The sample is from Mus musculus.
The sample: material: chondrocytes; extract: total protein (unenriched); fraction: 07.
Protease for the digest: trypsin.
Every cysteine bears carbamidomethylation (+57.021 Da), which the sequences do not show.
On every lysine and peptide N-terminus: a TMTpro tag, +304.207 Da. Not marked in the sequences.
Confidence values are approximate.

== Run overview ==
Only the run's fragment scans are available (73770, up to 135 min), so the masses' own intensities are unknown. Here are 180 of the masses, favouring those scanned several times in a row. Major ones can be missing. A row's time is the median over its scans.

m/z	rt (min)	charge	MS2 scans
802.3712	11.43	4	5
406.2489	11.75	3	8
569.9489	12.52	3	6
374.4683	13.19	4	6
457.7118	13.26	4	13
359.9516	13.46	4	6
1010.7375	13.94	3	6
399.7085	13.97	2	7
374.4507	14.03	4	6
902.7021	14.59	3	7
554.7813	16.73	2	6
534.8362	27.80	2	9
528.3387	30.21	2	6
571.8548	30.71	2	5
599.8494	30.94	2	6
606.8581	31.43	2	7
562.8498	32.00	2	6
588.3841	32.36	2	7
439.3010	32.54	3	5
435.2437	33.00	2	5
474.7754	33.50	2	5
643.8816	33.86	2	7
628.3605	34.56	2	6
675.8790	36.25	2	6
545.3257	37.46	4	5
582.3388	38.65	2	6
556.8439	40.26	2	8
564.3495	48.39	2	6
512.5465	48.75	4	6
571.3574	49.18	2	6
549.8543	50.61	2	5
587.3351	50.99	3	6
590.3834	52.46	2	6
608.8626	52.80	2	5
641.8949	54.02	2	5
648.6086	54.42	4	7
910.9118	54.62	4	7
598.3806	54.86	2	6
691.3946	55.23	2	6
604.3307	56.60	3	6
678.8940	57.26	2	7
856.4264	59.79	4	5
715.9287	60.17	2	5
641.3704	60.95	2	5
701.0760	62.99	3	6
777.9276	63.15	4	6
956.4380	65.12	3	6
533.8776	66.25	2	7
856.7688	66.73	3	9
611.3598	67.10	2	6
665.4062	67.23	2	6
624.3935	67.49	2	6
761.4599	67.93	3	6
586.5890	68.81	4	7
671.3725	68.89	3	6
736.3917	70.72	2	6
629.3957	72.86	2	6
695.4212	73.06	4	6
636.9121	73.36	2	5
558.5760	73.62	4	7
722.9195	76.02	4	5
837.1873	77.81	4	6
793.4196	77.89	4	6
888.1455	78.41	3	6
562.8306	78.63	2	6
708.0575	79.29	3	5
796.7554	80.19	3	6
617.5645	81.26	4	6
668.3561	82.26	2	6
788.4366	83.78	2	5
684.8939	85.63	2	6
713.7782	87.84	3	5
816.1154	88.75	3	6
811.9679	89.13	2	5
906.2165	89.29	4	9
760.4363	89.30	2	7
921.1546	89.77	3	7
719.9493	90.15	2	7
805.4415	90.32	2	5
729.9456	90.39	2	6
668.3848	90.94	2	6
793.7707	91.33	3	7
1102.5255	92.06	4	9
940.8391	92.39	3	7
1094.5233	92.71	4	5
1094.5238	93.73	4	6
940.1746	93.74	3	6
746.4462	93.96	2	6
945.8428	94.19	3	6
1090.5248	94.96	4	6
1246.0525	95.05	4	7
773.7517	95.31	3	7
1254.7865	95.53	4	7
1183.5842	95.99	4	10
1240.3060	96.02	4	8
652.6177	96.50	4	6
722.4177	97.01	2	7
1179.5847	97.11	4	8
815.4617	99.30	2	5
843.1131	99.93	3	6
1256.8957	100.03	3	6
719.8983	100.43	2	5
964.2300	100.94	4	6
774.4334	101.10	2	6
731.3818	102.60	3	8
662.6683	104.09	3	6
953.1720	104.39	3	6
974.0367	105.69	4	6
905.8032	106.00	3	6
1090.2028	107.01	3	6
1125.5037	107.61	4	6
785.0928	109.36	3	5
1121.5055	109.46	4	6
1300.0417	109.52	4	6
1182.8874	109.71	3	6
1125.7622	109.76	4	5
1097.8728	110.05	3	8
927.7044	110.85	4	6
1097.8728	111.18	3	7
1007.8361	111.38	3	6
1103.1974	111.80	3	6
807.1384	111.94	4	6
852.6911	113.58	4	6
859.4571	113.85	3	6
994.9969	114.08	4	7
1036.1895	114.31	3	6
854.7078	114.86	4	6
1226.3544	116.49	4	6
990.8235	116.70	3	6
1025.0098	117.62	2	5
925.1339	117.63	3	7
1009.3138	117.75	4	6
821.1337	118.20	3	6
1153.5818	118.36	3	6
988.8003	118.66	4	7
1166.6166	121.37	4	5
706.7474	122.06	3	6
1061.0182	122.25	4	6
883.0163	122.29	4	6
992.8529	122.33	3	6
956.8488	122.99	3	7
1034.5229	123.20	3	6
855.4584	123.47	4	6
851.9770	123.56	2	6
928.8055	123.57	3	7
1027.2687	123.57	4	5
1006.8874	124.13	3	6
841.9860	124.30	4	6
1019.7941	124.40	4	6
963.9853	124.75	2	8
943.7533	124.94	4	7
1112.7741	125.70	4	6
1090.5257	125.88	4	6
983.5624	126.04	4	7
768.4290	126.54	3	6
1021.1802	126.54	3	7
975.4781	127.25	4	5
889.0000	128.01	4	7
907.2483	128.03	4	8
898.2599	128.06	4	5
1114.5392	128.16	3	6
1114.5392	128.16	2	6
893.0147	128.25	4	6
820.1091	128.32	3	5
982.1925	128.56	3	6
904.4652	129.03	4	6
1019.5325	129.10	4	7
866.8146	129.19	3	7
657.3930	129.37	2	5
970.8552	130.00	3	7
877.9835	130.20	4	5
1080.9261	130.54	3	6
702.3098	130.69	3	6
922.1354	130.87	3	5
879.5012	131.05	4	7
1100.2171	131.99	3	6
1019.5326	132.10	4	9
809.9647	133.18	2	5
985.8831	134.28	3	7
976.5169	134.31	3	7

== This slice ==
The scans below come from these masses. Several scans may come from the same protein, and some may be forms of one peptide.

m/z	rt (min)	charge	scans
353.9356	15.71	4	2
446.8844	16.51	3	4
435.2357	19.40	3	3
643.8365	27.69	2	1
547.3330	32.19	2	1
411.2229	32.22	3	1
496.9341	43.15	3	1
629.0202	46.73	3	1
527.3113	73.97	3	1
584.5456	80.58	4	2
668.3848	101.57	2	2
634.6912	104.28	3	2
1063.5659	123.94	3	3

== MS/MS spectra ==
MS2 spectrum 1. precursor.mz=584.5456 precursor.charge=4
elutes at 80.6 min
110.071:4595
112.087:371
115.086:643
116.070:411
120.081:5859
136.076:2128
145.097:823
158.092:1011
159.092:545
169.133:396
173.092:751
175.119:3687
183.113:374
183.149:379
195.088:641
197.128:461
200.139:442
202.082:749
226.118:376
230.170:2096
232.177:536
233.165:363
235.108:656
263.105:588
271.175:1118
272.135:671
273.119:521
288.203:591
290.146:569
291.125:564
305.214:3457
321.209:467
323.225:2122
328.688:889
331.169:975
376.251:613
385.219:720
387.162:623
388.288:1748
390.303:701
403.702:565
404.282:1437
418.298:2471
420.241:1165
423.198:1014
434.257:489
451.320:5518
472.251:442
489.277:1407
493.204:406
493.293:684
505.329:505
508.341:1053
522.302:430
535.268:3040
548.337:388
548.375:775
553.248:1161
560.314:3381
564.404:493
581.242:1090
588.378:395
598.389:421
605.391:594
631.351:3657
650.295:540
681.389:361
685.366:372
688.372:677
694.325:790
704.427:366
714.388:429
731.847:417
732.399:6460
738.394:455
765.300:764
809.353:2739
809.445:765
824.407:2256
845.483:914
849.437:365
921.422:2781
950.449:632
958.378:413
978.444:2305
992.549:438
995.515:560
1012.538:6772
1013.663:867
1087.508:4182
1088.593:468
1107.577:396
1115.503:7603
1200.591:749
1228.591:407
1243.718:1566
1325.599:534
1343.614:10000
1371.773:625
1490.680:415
What it could be:
1. DDDRN(deam)GHIDFITAASNLR | 99%
Source protein: Ubiquitin-like modifier-activating enzyme 6 (Uba6, Q8C7R4)
Marked peaks: 110.071 is Imm-H, 112.087 is Imm-R-17, 120.081 is Imm-F, 145.097 is internal TA-28, 158.092 is y1-17, 173.092 is internal TA, 175.119 is y1, 195.088 is internal GH, 202.082 is internal SN, 271.175 is y2-17, 272.135 is internal DR, 273.119 is internal ASN, 288.203 is y2, 305.214 is whole tag, 385.219 is y3-17, 387.162 is internal DDR, 403.702 is b4^2, 420.241 is b1, 423.198 is internal N(deam)GHI, 472.251 is y13^3, 489.277 is y4, 535.268 is b2, 560.314 is y5, 631.351 is y6, 650.295 is b3, 714.388 is y7-18, 732.399 is y7, 845.483 is y8, 921.422 is b5, 950.449 is a6, 978.444 is b6, 992.549 is y9, 1087.508 is a7, 1107.577 is y10, 1115.503 is b7, 1200.591 is a8, 1228.591 is b8, 1325.599 is b9-18, 1343.614 is b9, 1490.680 is b10

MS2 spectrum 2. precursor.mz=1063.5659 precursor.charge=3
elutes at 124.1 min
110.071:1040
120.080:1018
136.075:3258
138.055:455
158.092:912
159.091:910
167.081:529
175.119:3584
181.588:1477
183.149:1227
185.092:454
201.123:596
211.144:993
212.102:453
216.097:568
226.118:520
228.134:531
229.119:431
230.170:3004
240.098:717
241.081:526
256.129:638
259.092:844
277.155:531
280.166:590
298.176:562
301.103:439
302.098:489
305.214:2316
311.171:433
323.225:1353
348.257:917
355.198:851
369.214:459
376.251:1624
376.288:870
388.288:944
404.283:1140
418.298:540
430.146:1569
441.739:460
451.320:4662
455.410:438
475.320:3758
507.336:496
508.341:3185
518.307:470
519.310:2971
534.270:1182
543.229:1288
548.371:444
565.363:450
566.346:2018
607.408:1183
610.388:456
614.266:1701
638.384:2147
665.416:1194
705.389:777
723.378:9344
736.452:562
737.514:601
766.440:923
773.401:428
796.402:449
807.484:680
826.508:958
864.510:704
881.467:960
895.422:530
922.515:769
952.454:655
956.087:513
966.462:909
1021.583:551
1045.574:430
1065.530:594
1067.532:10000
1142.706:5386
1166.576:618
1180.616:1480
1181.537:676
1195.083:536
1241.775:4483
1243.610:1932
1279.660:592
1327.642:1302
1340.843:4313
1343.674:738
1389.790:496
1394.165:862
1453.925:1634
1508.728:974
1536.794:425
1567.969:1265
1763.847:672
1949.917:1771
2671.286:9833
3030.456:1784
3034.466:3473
What it could be:
1. AVYQDADIYLLDDPLSAVDAEVGK | 99%
Source protein: ATP-binding cassette sub-family C member 4 (Abcc4, E9Q236)
Marked peaks: 136.075 is Imm-Y, 280.166 is internal PLS-18, 298.176 is internal PLS, 302.098 is internal DAD, 305.214 is whole tag, 348.257 is a1, 369.214 is internal PLSA, 376.251 is b1, 451.320 is y1, 475.320 is b2, 508.341 is y2, 607.408 is y3, 610.388 is a3, 638.384 is b3, 736.452 is y4, 766.440 is b4, 807.484 is y5, 881.467 is b5, 922.515 is y6, 1021.583 is y7, 1067.532 is b7, 1180.616 is b8, 1343.674 is b9, 1389.790 is y11

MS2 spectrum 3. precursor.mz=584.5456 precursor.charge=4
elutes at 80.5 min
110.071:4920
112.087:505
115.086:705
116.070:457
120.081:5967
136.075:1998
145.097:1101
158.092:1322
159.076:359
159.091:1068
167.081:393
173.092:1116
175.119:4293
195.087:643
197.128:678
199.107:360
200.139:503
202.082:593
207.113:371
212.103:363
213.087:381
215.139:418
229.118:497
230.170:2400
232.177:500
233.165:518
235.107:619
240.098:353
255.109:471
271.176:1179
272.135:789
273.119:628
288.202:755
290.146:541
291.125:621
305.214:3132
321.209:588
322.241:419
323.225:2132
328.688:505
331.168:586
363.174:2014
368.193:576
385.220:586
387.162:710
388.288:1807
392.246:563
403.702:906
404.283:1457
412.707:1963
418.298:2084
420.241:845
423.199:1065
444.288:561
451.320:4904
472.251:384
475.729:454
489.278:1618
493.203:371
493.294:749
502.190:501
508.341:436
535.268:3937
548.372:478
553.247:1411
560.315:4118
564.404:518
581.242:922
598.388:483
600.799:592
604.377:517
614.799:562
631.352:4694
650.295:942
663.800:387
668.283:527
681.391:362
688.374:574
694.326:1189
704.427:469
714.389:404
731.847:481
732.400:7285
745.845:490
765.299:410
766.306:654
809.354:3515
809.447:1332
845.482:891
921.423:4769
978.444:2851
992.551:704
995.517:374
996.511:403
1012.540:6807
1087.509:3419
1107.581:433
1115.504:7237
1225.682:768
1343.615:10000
The same precursor as scan 1 and at about the same time. Shared peaks include that scan's y4, y5, y6, y7, y8, y9, y10 and y13^3.
What it could be:
1. DDDRN(deam)GHIDFITAASNLR | 99%
Source protein: Ubiquitin-like modifier-activating enzyme 6 (Uba6, Q8C7R4)
Marked peaks: 110.071 is Imm-H, 112.087 is Imm-R-17, 120.081 is Imm-F, 145.097 is internal TA-28, 158.092 is y1-17, 159.076 is internal AS, 173.092 is internal TA, 175.119 is y1, 195.087 is internal GH, 197.128 is internal IT-18, 202.082 is internal SN, 215.139 is internal IT, 229.118 is internal ID, 255.109 is internal ASN-18, 271.176 is y2-17, 272.135 is internal DR, 273.119 is internal ASN, 288.202 is y2, 305.214 is whole tag, 385.220 is y3-17, 387.162 is internal DDR, 392.246 is a1, 403.702 is b4^2, 420.241 is b1, 423.199 is internal N(deam)GHI, 472.251 is y13^3, 489.278 is y4, 502.190 is internal DDRN(deam), 535.268 is b2, 560.315 is y5, 614.799 is b8^2, 631.352 is y6, 650.295 is b3, 663.800 is b9-17^2, 714.389 is y7-18, 732.400 is y7, 745.845 is b10^2, 845.482 is y8, 921.423 is b5, 978.444 is b6, 992.551 is y9, 1087.509 is a7, 1107.581 is y10, 1115.504 is b7, 1343.615 is b9

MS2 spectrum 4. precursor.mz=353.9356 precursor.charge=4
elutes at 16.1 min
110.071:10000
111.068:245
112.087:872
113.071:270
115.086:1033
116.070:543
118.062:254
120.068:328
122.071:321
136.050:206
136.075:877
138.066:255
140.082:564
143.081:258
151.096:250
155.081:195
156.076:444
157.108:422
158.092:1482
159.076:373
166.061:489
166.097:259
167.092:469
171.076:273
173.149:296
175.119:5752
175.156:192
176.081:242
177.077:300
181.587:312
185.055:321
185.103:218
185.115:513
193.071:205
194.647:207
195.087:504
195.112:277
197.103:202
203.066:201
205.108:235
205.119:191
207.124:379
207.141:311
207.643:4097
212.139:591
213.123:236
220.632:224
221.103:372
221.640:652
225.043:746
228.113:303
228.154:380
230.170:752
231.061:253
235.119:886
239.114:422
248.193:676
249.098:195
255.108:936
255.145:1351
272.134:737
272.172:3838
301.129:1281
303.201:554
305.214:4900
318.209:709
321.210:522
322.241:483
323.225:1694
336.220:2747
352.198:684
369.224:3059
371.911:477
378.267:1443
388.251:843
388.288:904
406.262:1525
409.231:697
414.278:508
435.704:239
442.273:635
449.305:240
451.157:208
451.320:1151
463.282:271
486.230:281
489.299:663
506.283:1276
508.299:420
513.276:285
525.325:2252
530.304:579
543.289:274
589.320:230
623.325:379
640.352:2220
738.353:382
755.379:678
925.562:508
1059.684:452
What it could be:
1. HTDDDRPPR | 99%
Source protein: Eukaryotic translation initiation factor 3 subunit A (Eif3a, P23116)
Marked peaks: 110.071 is Imm-H, 112.087 is Imm-R-17, 157.108 is y1-18, 158.092 is y1-17, 175.119 is y1, 185.115 is y3^2, 195.112 is internal PP, 203.066 is internal DD-28, 221.640 is b1^2, 231.061 is internal DD, 255.145 is y2-17, 272.134 is internal DR, 272.172 is y2, 305.214 is whole tag, 352.198 is y3-17, 369.224 is y3, 414.278 is a1, 435.704 is y7^2, 442.273 is b1, 486.230 is y8^2, 508.299 is y4-17, 525.325 is y4, 623.325 is y5-17, 640.352 is y5, 738.353 is y6-17, 755.379 is y6

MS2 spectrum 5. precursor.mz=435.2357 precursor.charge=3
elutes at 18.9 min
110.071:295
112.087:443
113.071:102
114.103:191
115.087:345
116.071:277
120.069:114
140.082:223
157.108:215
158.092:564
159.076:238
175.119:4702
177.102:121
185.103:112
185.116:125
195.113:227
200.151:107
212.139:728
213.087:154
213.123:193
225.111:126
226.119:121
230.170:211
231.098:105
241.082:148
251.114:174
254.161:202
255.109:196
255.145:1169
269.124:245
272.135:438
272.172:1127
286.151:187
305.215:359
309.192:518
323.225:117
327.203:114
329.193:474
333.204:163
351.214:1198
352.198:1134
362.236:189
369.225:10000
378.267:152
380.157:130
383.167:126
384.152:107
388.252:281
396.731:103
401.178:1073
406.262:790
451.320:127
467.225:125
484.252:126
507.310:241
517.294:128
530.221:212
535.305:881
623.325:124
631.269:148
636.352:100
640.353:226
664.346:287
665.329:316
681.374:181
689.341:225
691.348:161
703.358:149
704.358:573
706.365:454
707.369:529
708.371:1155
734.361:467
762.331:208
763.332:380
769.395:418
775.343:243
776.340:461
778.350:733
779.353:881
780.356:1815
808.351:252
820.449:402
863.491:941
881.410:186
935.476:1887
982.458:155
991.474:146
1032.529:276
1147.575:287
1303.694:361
What it could be:
1. TEERDPPR | 99%
Source protein: Eukaryotic translation initiation factor 3 subunit A (Eif3a, P23116)
Marked peaks: 112.087 is Imm-R-17, 157.108 is y1-18, 158.092 is y1-17, 175.119 is y1, 185.116 is y3^2, 195.113 is internal PP, 213.087 is internal DP, 254.161 is y2-18, 255.145 is y2-17, 272.135 is internal RD, 272.172 is y2, 286.151 is internal ER, 305.215 is whole tag, 351.214 is y3-18, 352.198 is y3-17, 369.225 is y3, 378.267 is a1, 383.167 is internal ERD-18, 401.178 is internal ERD, 406.262 is b1, 467.225 is y4-17, 484.252 is y4, 507.310 is a2, 517.294 is b2-18, 530.221 is internal EERD, 535.305 is b2, 623.325 is y5-17, 636.352 is a3, 640.353 is y5, 664.346 is b3, 769.395 is y6, 820.449 is b4, 881.410 is y7-17, 935.476 is b5, 1032.529 is b6, 1303.694 is prec

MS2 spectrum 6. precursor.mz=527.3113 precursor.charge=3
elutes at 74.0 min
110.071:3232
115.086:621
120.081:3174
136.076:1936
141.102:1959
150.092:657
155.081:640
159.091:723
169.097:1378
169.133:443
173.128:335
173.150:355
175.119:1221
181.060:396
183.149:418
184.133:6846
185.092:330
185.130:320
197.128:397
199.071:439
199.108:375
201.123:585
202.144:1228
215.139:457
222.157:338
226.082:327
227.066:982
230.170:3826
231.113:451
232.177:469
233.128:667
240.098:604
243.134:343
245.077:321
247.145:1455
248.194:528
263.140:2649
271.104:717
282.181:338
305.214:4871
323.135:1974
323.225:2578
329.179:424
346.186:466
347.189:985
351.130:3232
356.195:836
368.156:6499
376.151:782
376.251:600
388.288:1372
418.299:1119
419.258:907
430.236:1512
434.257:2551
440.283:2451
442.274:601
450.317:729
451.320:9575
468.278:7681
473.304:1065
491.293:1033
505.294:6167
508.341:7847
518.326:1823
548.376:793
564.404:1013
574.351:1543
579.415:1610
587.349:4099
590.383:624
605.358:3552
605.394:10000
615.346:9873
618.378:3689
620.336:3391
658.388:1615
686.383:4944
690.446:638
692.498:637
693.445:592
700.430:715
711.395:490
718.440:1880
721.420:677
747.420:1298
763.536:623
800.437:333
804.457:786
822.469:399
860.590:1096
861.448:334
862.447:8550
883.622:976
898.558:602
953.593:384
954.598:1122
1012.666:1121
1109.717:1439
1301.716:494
What it could be:
1. EAIEDLPGK | 99%
Source protein: ATP-binding cassette sub-family C member 4 (Abcc4, E9Q236)
Marked peaks: 305.214 is whole tag, 434.257 is b1, 451.320 is y1, 505.294 is b2, 508.341 is y2, 590.383 is a3, 605.394 is y3, 618.378 is b3, 747.420 is b4, 862.447 is b5

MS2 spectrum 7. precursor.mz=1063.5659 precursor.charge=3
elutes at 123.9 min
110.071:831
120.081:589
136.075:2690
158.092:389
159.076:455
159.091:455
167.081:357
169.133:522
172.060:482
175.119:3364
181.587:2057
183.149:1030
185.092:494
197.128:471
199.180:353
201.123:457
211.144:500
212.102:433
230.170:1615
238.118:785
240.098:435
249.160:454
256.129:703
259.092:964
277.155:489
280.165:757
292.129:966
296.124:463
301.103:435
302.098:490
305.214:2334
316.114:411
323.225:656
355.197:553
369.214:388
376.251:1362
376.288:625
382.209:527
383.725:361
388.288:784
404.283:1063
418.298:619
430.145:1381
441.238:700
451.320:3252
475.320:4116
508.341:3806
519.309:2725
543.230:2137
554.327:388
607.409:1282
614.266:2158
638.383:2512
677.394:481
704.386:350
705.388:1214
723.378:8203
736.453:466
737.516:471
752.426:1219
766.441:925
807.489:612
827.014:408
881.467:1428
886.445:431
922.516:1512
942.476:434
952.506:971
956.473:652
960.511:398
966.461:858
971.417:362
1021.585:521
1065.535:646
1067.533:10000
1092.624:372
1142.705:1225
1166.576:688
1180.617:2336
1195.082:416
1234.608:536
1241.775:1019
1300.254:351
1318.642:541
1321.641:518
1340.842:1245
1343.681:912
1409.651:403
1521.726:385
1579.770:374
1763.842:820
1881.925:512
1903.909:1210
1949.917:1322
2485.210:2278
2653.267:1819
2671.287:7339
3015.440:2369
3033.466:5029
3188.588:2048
The same precursor as scan 2 and at about the same time. Shared peaks include scan 2's b9, y1, y2, y3, y4, y5, y6 and y7.
What it could be:
1. AVYQDADIYLLDDPLSAVDAEVGK | 99%
Source protein: ATP-binding cassette sub-family C member 4 (Abcc4, E9Q236)
Marked peaks: 136.075 is Imm-Y, 302.098 is internal DAD, 305.214 is whole tag, 316.114 is internal DAE, 369.214 is internal PLSA, 376.251 is b1, 451.320 is y1, 475.320 is b2, 508.341 is y2, 607.409 is y3, 638.383 is b3, 736.453 is y4, 766.441 is b4, 807.489 is y5, 881.467 is b5, 922.516 is y6, 952.506 is b6, 1021.585 is y7, 1067.533 is b7, 1092.624 is y8, 1180.617 is b8, 1343.681 is b9

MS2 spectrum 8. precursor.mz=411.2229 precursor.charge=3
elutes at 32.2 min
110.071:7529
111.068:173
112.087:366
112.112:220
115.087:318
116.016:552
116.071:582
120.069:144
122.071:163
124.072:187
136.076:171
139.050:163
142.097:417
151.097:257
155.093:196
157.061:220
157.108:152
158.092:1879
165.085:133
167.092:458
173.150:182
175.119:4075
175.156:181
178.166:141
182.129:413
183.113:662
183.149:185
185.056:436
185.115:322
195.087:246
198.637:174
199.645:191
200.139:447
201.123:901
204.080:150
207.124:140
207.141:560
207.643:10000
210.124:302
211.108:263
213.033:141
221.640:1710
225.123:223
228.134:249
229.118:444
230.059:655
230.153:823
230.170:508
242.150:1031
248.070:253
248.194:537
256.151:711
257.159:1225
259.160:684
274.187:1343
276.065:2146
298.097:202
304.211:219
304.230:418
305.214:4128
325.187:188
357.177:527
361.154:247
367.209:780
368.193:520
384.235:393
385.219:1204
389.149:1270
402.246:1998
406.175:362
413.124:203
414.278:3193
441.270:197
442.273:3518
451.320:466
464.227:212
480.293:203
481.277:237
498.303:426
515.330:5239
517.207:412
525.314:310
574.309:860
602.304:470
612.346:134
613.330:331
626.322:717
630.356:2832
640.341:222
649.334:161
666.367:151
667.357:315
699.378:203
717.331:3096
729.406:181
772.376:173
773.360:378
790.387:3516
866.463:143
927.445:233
What it could be:
1. HCDLQVR | 99%
Source protein: Eukaryotic translation initiation factor 3 subunit A (Eif3a, P23116)
Marked peaks: 110.071 is Imm-H, 112.087 is Imm-R-17, 157.108 is y1-18, 158.092 is y1-17, 175.119 is y1, 200.139 is internal QV-28, 201.123 is internal DL-28, 221.640 is b1^2, 228.134 is internal QV, 229.118 is internal DL, 242.150 is internal LQ, 248.070 is internal CD-28, 257.159 is y2-17, 274.187 is y2, 276.065 is internal CD, 305.214 is whole tag, 357.177 is internal DLQ, 384.235 is y3-18, 385.219 is y3-17, 389.149 is internal CDL, 402.246 is y3, 414.278 is a1, 442.273 is b1, 498.303 is y4-17, 515.330 is y4, 517.207 is internal CDLQ, 574.309 is a2, 602.304 is b2, 612.346 is y5-18, 613.330 is y5-17, 630.356 is y5, 717.331 is b3, 772.376 is y6-18, 773.360 is y6-17, 790.387 is y6

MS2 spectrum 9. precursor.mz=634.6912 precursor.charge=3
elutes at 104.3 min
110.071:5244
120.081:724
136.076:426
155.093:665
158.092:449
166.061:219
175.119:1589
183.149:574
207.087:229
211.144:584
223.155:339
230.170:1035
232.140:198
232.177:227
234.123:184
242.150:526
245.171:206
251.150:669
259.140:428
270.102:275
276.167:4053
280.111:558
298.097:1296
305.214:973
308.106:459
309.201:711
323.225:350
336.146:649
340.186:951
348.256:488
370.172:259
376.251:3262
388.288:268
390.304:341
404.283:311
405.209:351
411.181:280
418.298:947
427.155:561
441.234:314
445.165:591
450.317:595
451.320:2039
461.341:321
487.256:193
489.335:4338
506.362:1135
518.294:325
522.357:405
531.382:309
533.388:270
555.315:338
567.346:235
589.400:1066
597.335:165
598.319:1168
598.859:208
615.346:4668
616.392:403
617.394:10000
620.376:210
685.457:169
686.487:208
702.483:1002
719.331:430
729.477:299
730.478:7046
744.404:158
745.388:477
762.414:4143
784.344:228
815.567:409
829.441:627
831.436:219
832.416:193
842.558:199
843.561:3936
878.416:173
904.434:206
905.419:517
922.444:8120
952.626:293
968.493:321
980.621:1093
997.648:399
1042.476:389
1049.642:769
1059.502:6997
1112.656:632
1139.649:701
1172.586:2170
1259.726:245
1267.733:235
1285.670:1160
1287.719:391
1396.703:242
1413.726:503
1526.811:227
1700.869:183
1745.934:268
What it could be:
1. ALQLLHCFPLETR | 99%
Source protein: Ubiquitin-like modifier-activating enzyme 6 (Uba6, Q8C7R4)
Marked peaks: 110.071 is Imm-H, 120.081 is Imm-F, 158.092 is y1-17, 175.119 is y1, 183.149 is internal PL-28, 211.144 is internal PL, 223.155 is internal LH-28, 242.150 is internal LQ, 251.150 is internal LH, 259.140 is y2-17, 270.102 is internal HC-28, 276.167 is y2, 280.111 is internal CF-28, 298.097 is internal HC, 305.214 is whole tag, 308.106 is internal CF, 340.186 is internal PLE, 348.256 is a1, 376.251 is b1, 405.209 is y3, 411.181 is internal LHC, 441.234 is internal PLET, 445.165 is internal HCF, 461.341 is a2, 487.256 is internal FPLE, 489.335 is b2, 518.294 is y4, 589.400 is a3, 597.335 is y5-18, 598.319 is y5-17, 615.346 is y5, 617.394 is b3, 702.483 is a4, 730.478 is b4, 744.404 is y6-18, 745.388 is y6-17, 762.414 is y6, 815.567 is a5, 843.561 is b5, 904.434 is y7-18, 905.419 is y7-17, 922.444 is y7, 952.626 is a6, 980.621 is b6, 1042.476 is y8-17, 1059.502 is y8, 1172.586 is y9, 1259.726 is a8, 1285.670 is y10, 1287.719 is b8, 1396.703 is y11-17, 1413.726 is y11, 1526.811 is y12

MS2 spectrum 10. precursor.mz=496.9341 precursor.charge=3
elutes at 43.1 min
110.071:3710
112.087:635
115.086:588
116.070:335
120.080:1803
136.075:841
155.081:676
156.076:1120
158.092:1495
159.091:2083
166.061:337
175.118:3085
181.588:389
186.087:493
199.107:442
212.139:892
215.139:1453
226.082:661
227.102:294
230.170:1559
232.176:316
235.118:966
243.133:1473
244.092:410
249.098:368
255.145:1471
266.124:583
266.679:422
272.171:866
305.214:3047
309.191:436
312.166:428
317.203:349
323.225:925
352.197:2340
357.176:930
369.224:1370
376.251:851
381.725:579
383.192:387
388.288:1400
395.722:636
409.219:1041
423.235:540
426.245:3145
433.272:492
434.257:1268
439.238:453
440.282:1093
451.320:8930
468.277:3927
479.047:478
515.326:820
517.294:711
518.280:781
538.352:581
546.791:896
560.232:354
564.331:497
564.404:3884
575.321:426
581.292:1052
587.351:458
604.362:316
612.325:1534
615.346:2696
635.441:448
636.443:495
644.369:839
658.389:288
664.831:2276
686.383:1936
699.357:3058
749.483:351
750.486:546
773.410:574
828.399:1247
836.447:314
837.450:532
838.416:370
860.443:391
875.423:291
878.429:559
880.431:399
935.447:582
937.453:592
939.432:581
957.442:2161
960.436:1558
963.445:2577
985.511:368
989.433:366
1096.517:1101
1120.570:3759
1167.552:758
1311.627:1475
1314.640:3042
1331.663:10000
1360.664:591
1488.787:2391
What it could be:
1. AREESWGPPR | 99%
Source protein: Eukaryotic translation initiation factor 3 subunit A (Eif3a, P23116)
Marked peaks: 112.087 is Imm-R-17, 158.092 is y1-17, 159.091 is Imm-W, 175.118 is y1, 255.145 is y2-17, 266.679 is b2^2, 272.171 is y2, 305.214 is whole tag, 352.197 is y3-17, 369.224 is y3, 376.251 is b1, 395.722 is b4^2, 409.219 is y4-17, 426.245 is y4, 439.238 is b5^2, 515.326 is b2-17, 612.325 is y5, 644.369 is b3-17, 699.357 is y6, 773.410 is b4-17, 828.399 is y7, 860.443 is b5-17, 939.432 is y8-18, 957.442 is y8, 1096.517 is y9-17, 1120.570 is b7, 1488.787 is prec

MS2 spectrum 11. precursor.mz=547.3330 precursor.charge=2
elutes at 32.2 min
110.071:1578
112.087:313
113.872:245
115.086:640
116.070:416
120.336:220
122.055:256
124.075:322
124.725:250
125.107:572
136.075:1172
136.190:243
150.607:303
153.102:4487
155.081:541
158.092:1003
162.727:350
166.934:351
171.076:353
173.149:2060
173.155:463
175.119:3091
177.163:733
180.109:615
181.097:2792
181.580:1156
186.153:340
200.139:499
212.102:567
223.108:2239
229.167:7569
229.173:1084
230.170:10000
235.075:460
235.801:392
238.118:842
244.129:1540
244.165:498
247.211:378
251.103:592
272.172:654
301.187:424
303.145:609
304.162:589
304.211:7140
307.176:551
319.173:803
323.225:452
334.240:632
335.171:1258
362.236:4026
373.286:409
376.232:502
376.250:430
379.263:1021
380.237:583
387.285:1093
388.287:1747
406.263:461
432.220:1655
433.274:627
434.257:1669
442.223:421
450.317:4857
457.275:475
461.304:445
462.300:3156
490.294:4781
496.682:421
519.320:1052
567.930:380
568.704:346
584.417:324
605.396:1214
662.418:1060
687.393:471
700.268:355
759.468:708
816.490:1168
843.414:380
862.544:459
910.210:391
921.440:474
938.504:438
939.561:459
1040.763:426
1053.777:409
What it could be: no reliable match

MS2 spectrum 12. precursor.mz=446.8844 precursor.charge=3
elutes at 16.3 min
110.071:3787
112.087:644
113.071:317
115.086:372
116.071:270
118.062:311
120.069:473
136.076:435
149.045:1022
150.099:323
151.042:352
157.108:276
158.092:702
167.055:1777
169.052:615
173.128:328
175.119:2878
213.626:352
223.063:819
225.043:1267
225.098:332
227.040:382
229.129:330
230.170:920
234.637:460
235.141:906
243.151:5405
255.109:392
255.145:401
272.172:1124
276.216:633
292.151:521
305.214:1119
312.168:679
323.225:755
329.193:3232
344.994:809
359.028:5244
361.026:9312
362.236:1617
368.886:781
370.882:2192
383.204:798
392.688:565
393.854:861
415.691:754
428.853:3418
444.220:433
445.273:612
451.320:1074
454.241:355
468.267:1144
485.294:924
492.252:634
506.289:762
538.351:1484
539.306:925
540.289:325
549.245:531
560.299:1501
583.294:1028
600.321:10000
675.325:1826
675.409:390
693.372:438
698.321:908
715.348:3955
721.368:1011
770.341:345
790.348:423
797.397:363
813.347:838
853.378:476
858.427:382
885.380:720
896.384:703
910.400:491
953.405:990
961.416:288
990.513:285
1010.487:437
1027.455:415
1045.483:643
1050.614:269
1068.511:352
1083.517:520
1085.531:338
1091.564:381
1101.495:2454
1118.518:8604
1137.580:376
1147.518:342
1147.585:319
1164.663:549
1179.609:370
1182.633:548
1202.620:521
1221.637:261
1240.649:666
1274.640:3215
What it could be:
1. GM(ox)DDDRGPR | 99%
Source protein: Eukaryotic translation initiation factor 3 subunit A (Eif3a, P23116)
Marked peaks: 112.087 is Imm-R-17, 157.108 is y1-18, 158.092 is y1-17, 175.119 is y1, 234.637 is y4-17^2, 243.151 is y4^2, 255.145 is y2-17, 272.172 is y2, 292.151 is y5-17^2, 305.214 is whole tag, 312.168 is y3-17, 329.193 is y3, 362.236 is b1, 415.691 is y7^2, 445.273 is b2-64, 468.267 is y4-17, 485.294 is y4, 560.299 is b3-64, 583.294 is y5-17, 600.321 is y5, 675.325 is b4-64, 698.321 is y6-17, 715.348 is y6, 790.348 is b5-64, 813.347 is y7-17

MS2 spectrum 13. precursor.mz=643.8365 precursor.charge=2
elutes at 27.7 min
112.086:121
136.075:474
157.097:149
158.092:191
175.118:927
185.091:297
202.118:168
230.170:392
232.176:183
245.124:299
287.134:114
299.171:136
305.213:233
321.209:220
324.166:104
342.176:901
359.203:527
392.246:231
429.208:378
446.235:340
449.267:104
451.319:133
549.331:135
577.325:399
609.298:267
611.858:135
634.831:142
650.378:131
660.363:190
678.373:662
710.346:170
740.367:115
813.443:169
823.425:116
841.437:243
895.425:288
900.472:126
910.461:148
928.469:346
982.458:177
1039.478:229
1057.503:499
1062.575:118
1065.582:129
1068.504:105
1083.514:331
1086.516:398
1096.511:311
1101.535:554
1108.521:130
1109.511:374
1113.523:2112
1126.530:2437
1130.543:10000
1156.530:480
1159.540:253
What it could be:
1. SGQTYSPSR | 99%
Source protein: ATPase WRNIP1 (Wrnip1, Q91XU0)
Marked peaks: 112.086 is Imm-R-17, 136.075 is Imm-Y, 158.092 is y1-17, 175.118 is y1, 245.124 is y2-17, 287.134 is internal GQT, 305.213 is whole tag, 342.176 is y3-17, 359.203 is y3, 392.246 is b1, 429.208 is y4-17, 446.235 is y4, 449.267 is b2, 549.331 is a3, 577.325 is b3, 609.298 is y5, 634.831 is prec-18^2, 650.378 is a4, 660.363 is b4-18, 678.373 is b4, 710.346 is y6, 813.443 is a5, 823.425 is b5-18, 841.437 is b5, 895.425 is y8, 900.472 is a6, 910.461 is b6-18, 928.469 is b6

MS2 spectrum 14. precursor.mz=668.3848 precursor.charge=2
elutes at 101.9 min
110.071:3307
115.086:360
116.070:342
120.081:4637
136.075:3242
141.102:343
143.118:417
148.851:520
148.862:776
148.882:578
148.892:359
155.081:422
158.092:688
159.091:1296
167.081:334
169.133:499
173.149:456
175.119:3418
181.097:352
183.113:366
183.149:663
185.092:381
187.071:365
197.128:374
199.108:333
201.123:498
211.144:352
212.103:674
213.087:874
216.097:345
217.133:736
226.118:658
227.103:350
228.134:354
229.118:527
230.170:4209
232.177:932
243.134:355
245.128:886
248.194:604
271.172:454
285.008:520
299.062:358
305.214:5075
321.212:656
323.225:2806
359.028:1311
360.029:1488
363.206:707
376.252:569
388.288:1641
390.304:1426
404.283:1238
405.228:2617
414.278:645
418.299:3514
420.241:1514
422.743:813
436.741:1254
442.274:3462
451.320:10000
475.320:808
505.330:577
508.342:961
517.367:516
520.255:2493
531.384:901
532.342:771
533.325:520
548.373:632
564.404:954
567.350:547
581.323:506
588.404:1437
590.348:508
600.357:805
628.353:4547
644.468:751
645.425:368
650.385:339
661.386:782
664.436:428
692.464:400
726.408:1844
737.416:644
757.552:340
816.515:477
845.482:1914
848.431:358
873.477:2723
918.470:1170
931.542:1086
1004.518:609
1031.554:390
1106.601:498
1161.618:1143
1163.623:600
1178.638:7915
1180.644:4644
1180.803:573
What it could be:
1. IGLIN(deam)DMVR | 99%
Source protein: Eukaryotic translation initiation factor 3 subunit A (Eif3a, P23116)
Marked peaks: 158.092 is y1-17, 175.119 is y1, 305.214 is whole tag, 390.304 is a1, 405.228 is y3, 418.299 is b1, 475.320 is b2, 520.255 is y4, 588.404 is b3, 816.515 is b5, 918.470 is y8, 931.542 is b6

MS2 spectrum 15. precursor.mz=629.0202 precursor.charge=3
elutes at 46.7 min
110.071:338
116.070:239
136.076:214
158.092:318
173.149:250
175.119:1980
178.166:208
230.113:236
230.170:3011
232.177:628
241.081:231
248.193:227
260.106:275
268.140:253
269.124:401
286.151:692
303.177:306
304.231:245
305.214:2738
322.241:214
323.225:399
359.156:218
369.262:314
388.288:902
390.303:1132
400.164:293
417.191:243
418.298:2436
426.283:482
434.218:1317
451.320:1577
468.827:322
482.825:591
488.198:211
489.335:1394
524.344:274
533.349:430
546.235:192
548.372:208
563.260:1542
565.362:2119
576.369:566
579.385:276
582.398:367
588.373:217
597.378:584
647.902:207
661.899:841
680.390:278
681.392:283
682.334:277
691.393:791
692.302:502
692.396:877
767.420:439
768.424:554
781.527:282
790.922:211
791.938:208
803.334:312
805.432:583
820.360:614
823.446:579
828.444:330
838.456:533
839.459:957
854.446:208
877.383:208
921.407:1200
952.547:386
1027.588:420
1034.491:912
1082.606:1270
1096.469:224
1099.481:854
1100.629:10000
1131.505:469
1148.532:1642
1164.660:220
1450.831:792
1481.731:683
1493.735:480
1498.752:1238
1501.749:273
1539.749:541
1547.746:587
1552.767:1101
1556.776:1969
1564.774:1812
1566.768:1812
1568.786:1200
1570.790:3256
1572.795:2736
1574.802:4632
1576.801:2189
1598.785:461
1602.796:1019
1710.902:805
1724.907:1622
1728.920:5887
What it could be:
1. KNLTQEEMQR | 99%
Source protein: Eukaryotic translation initiation factor 3 subunit A (Eif3a, P23116)
Marked peaks: 158.092 is y1-17, 175.119 is y1, 286.151 is y2-17, 303.177 is y2, 305.214 is whole tag, 369.262 is b1^2, 417.191 is y3-17, 426.283 is b2^2, 434.218 is y3, 482.825 is b3^2, 524.344 is b4-18^2, 533.349 is b4^2, 546.235 is y4-17, 563.260 is y4, 588.373 is b5-18^2, 597.378 is b5^2, 661.899 is b6^2, 692.302 is y5, 791.938 is b8^2, 803.334 is y6-17, 820.360 is y6, 921.407 is y7, 1034.491 is y8, 1131.505 is y9-17, 1148.532 is y9

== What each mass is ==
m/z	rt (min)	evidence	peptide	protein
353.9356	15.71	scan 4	HTDDDRPPR	Eif3a
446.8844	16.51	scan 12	GM(ox)DDDRGPR	Eif3a
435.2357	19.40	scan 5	TEERDPPR	Eif3a
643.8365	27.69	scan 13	SGQTYSPSR	Wrnip1
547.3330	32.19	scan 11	no label	-
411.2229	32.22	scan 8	HCDLQVR	Eif3a
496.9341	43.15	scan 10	AREESWGPPR	Eif3a
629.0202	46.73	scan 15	KNLTQEEMQR	Eif3a
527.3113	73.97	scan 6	EAIEDLPGK	Abcc4
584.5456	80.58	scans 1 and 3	DDDRN(deam)GHIDFITAASNLR	Uba6
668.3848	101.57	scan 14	IGLIN(deam)DMVR	Eif3a
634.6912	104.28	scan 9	ALQLLHCFPLETR	Uba6
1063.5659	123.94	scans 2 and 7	AVYQDADIYLLDDPLSAVDAEVGK	Abcc4

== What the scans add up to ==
- Scans 1, 3 and 9: 2 peptides of Ubiquitin-like modifier-activating enzyme 6 (Uba6, Q8C7R4). These scans cover residues 715-727 and 852-869 of its 1053 residues.
- Scans 2, 6 and 7: 2 peptides of ATP-binding cassette sub-family C member 4 (Abcc4, E9Q236). These scans cover residues 548-571 and 1157-1165 of its 1325 residues.
- Scans 4, 5, 8, 10, 12, 14 and 15: 7 peptides of Eukaryotic translation initiation factor 3 subunit A (Eif3a, P23116). These scans cover residues 308-317, 368-376, 477-483, 1011-1019, 1041-1049, 1145-1154 and 1285-1292 of its 1344 residues.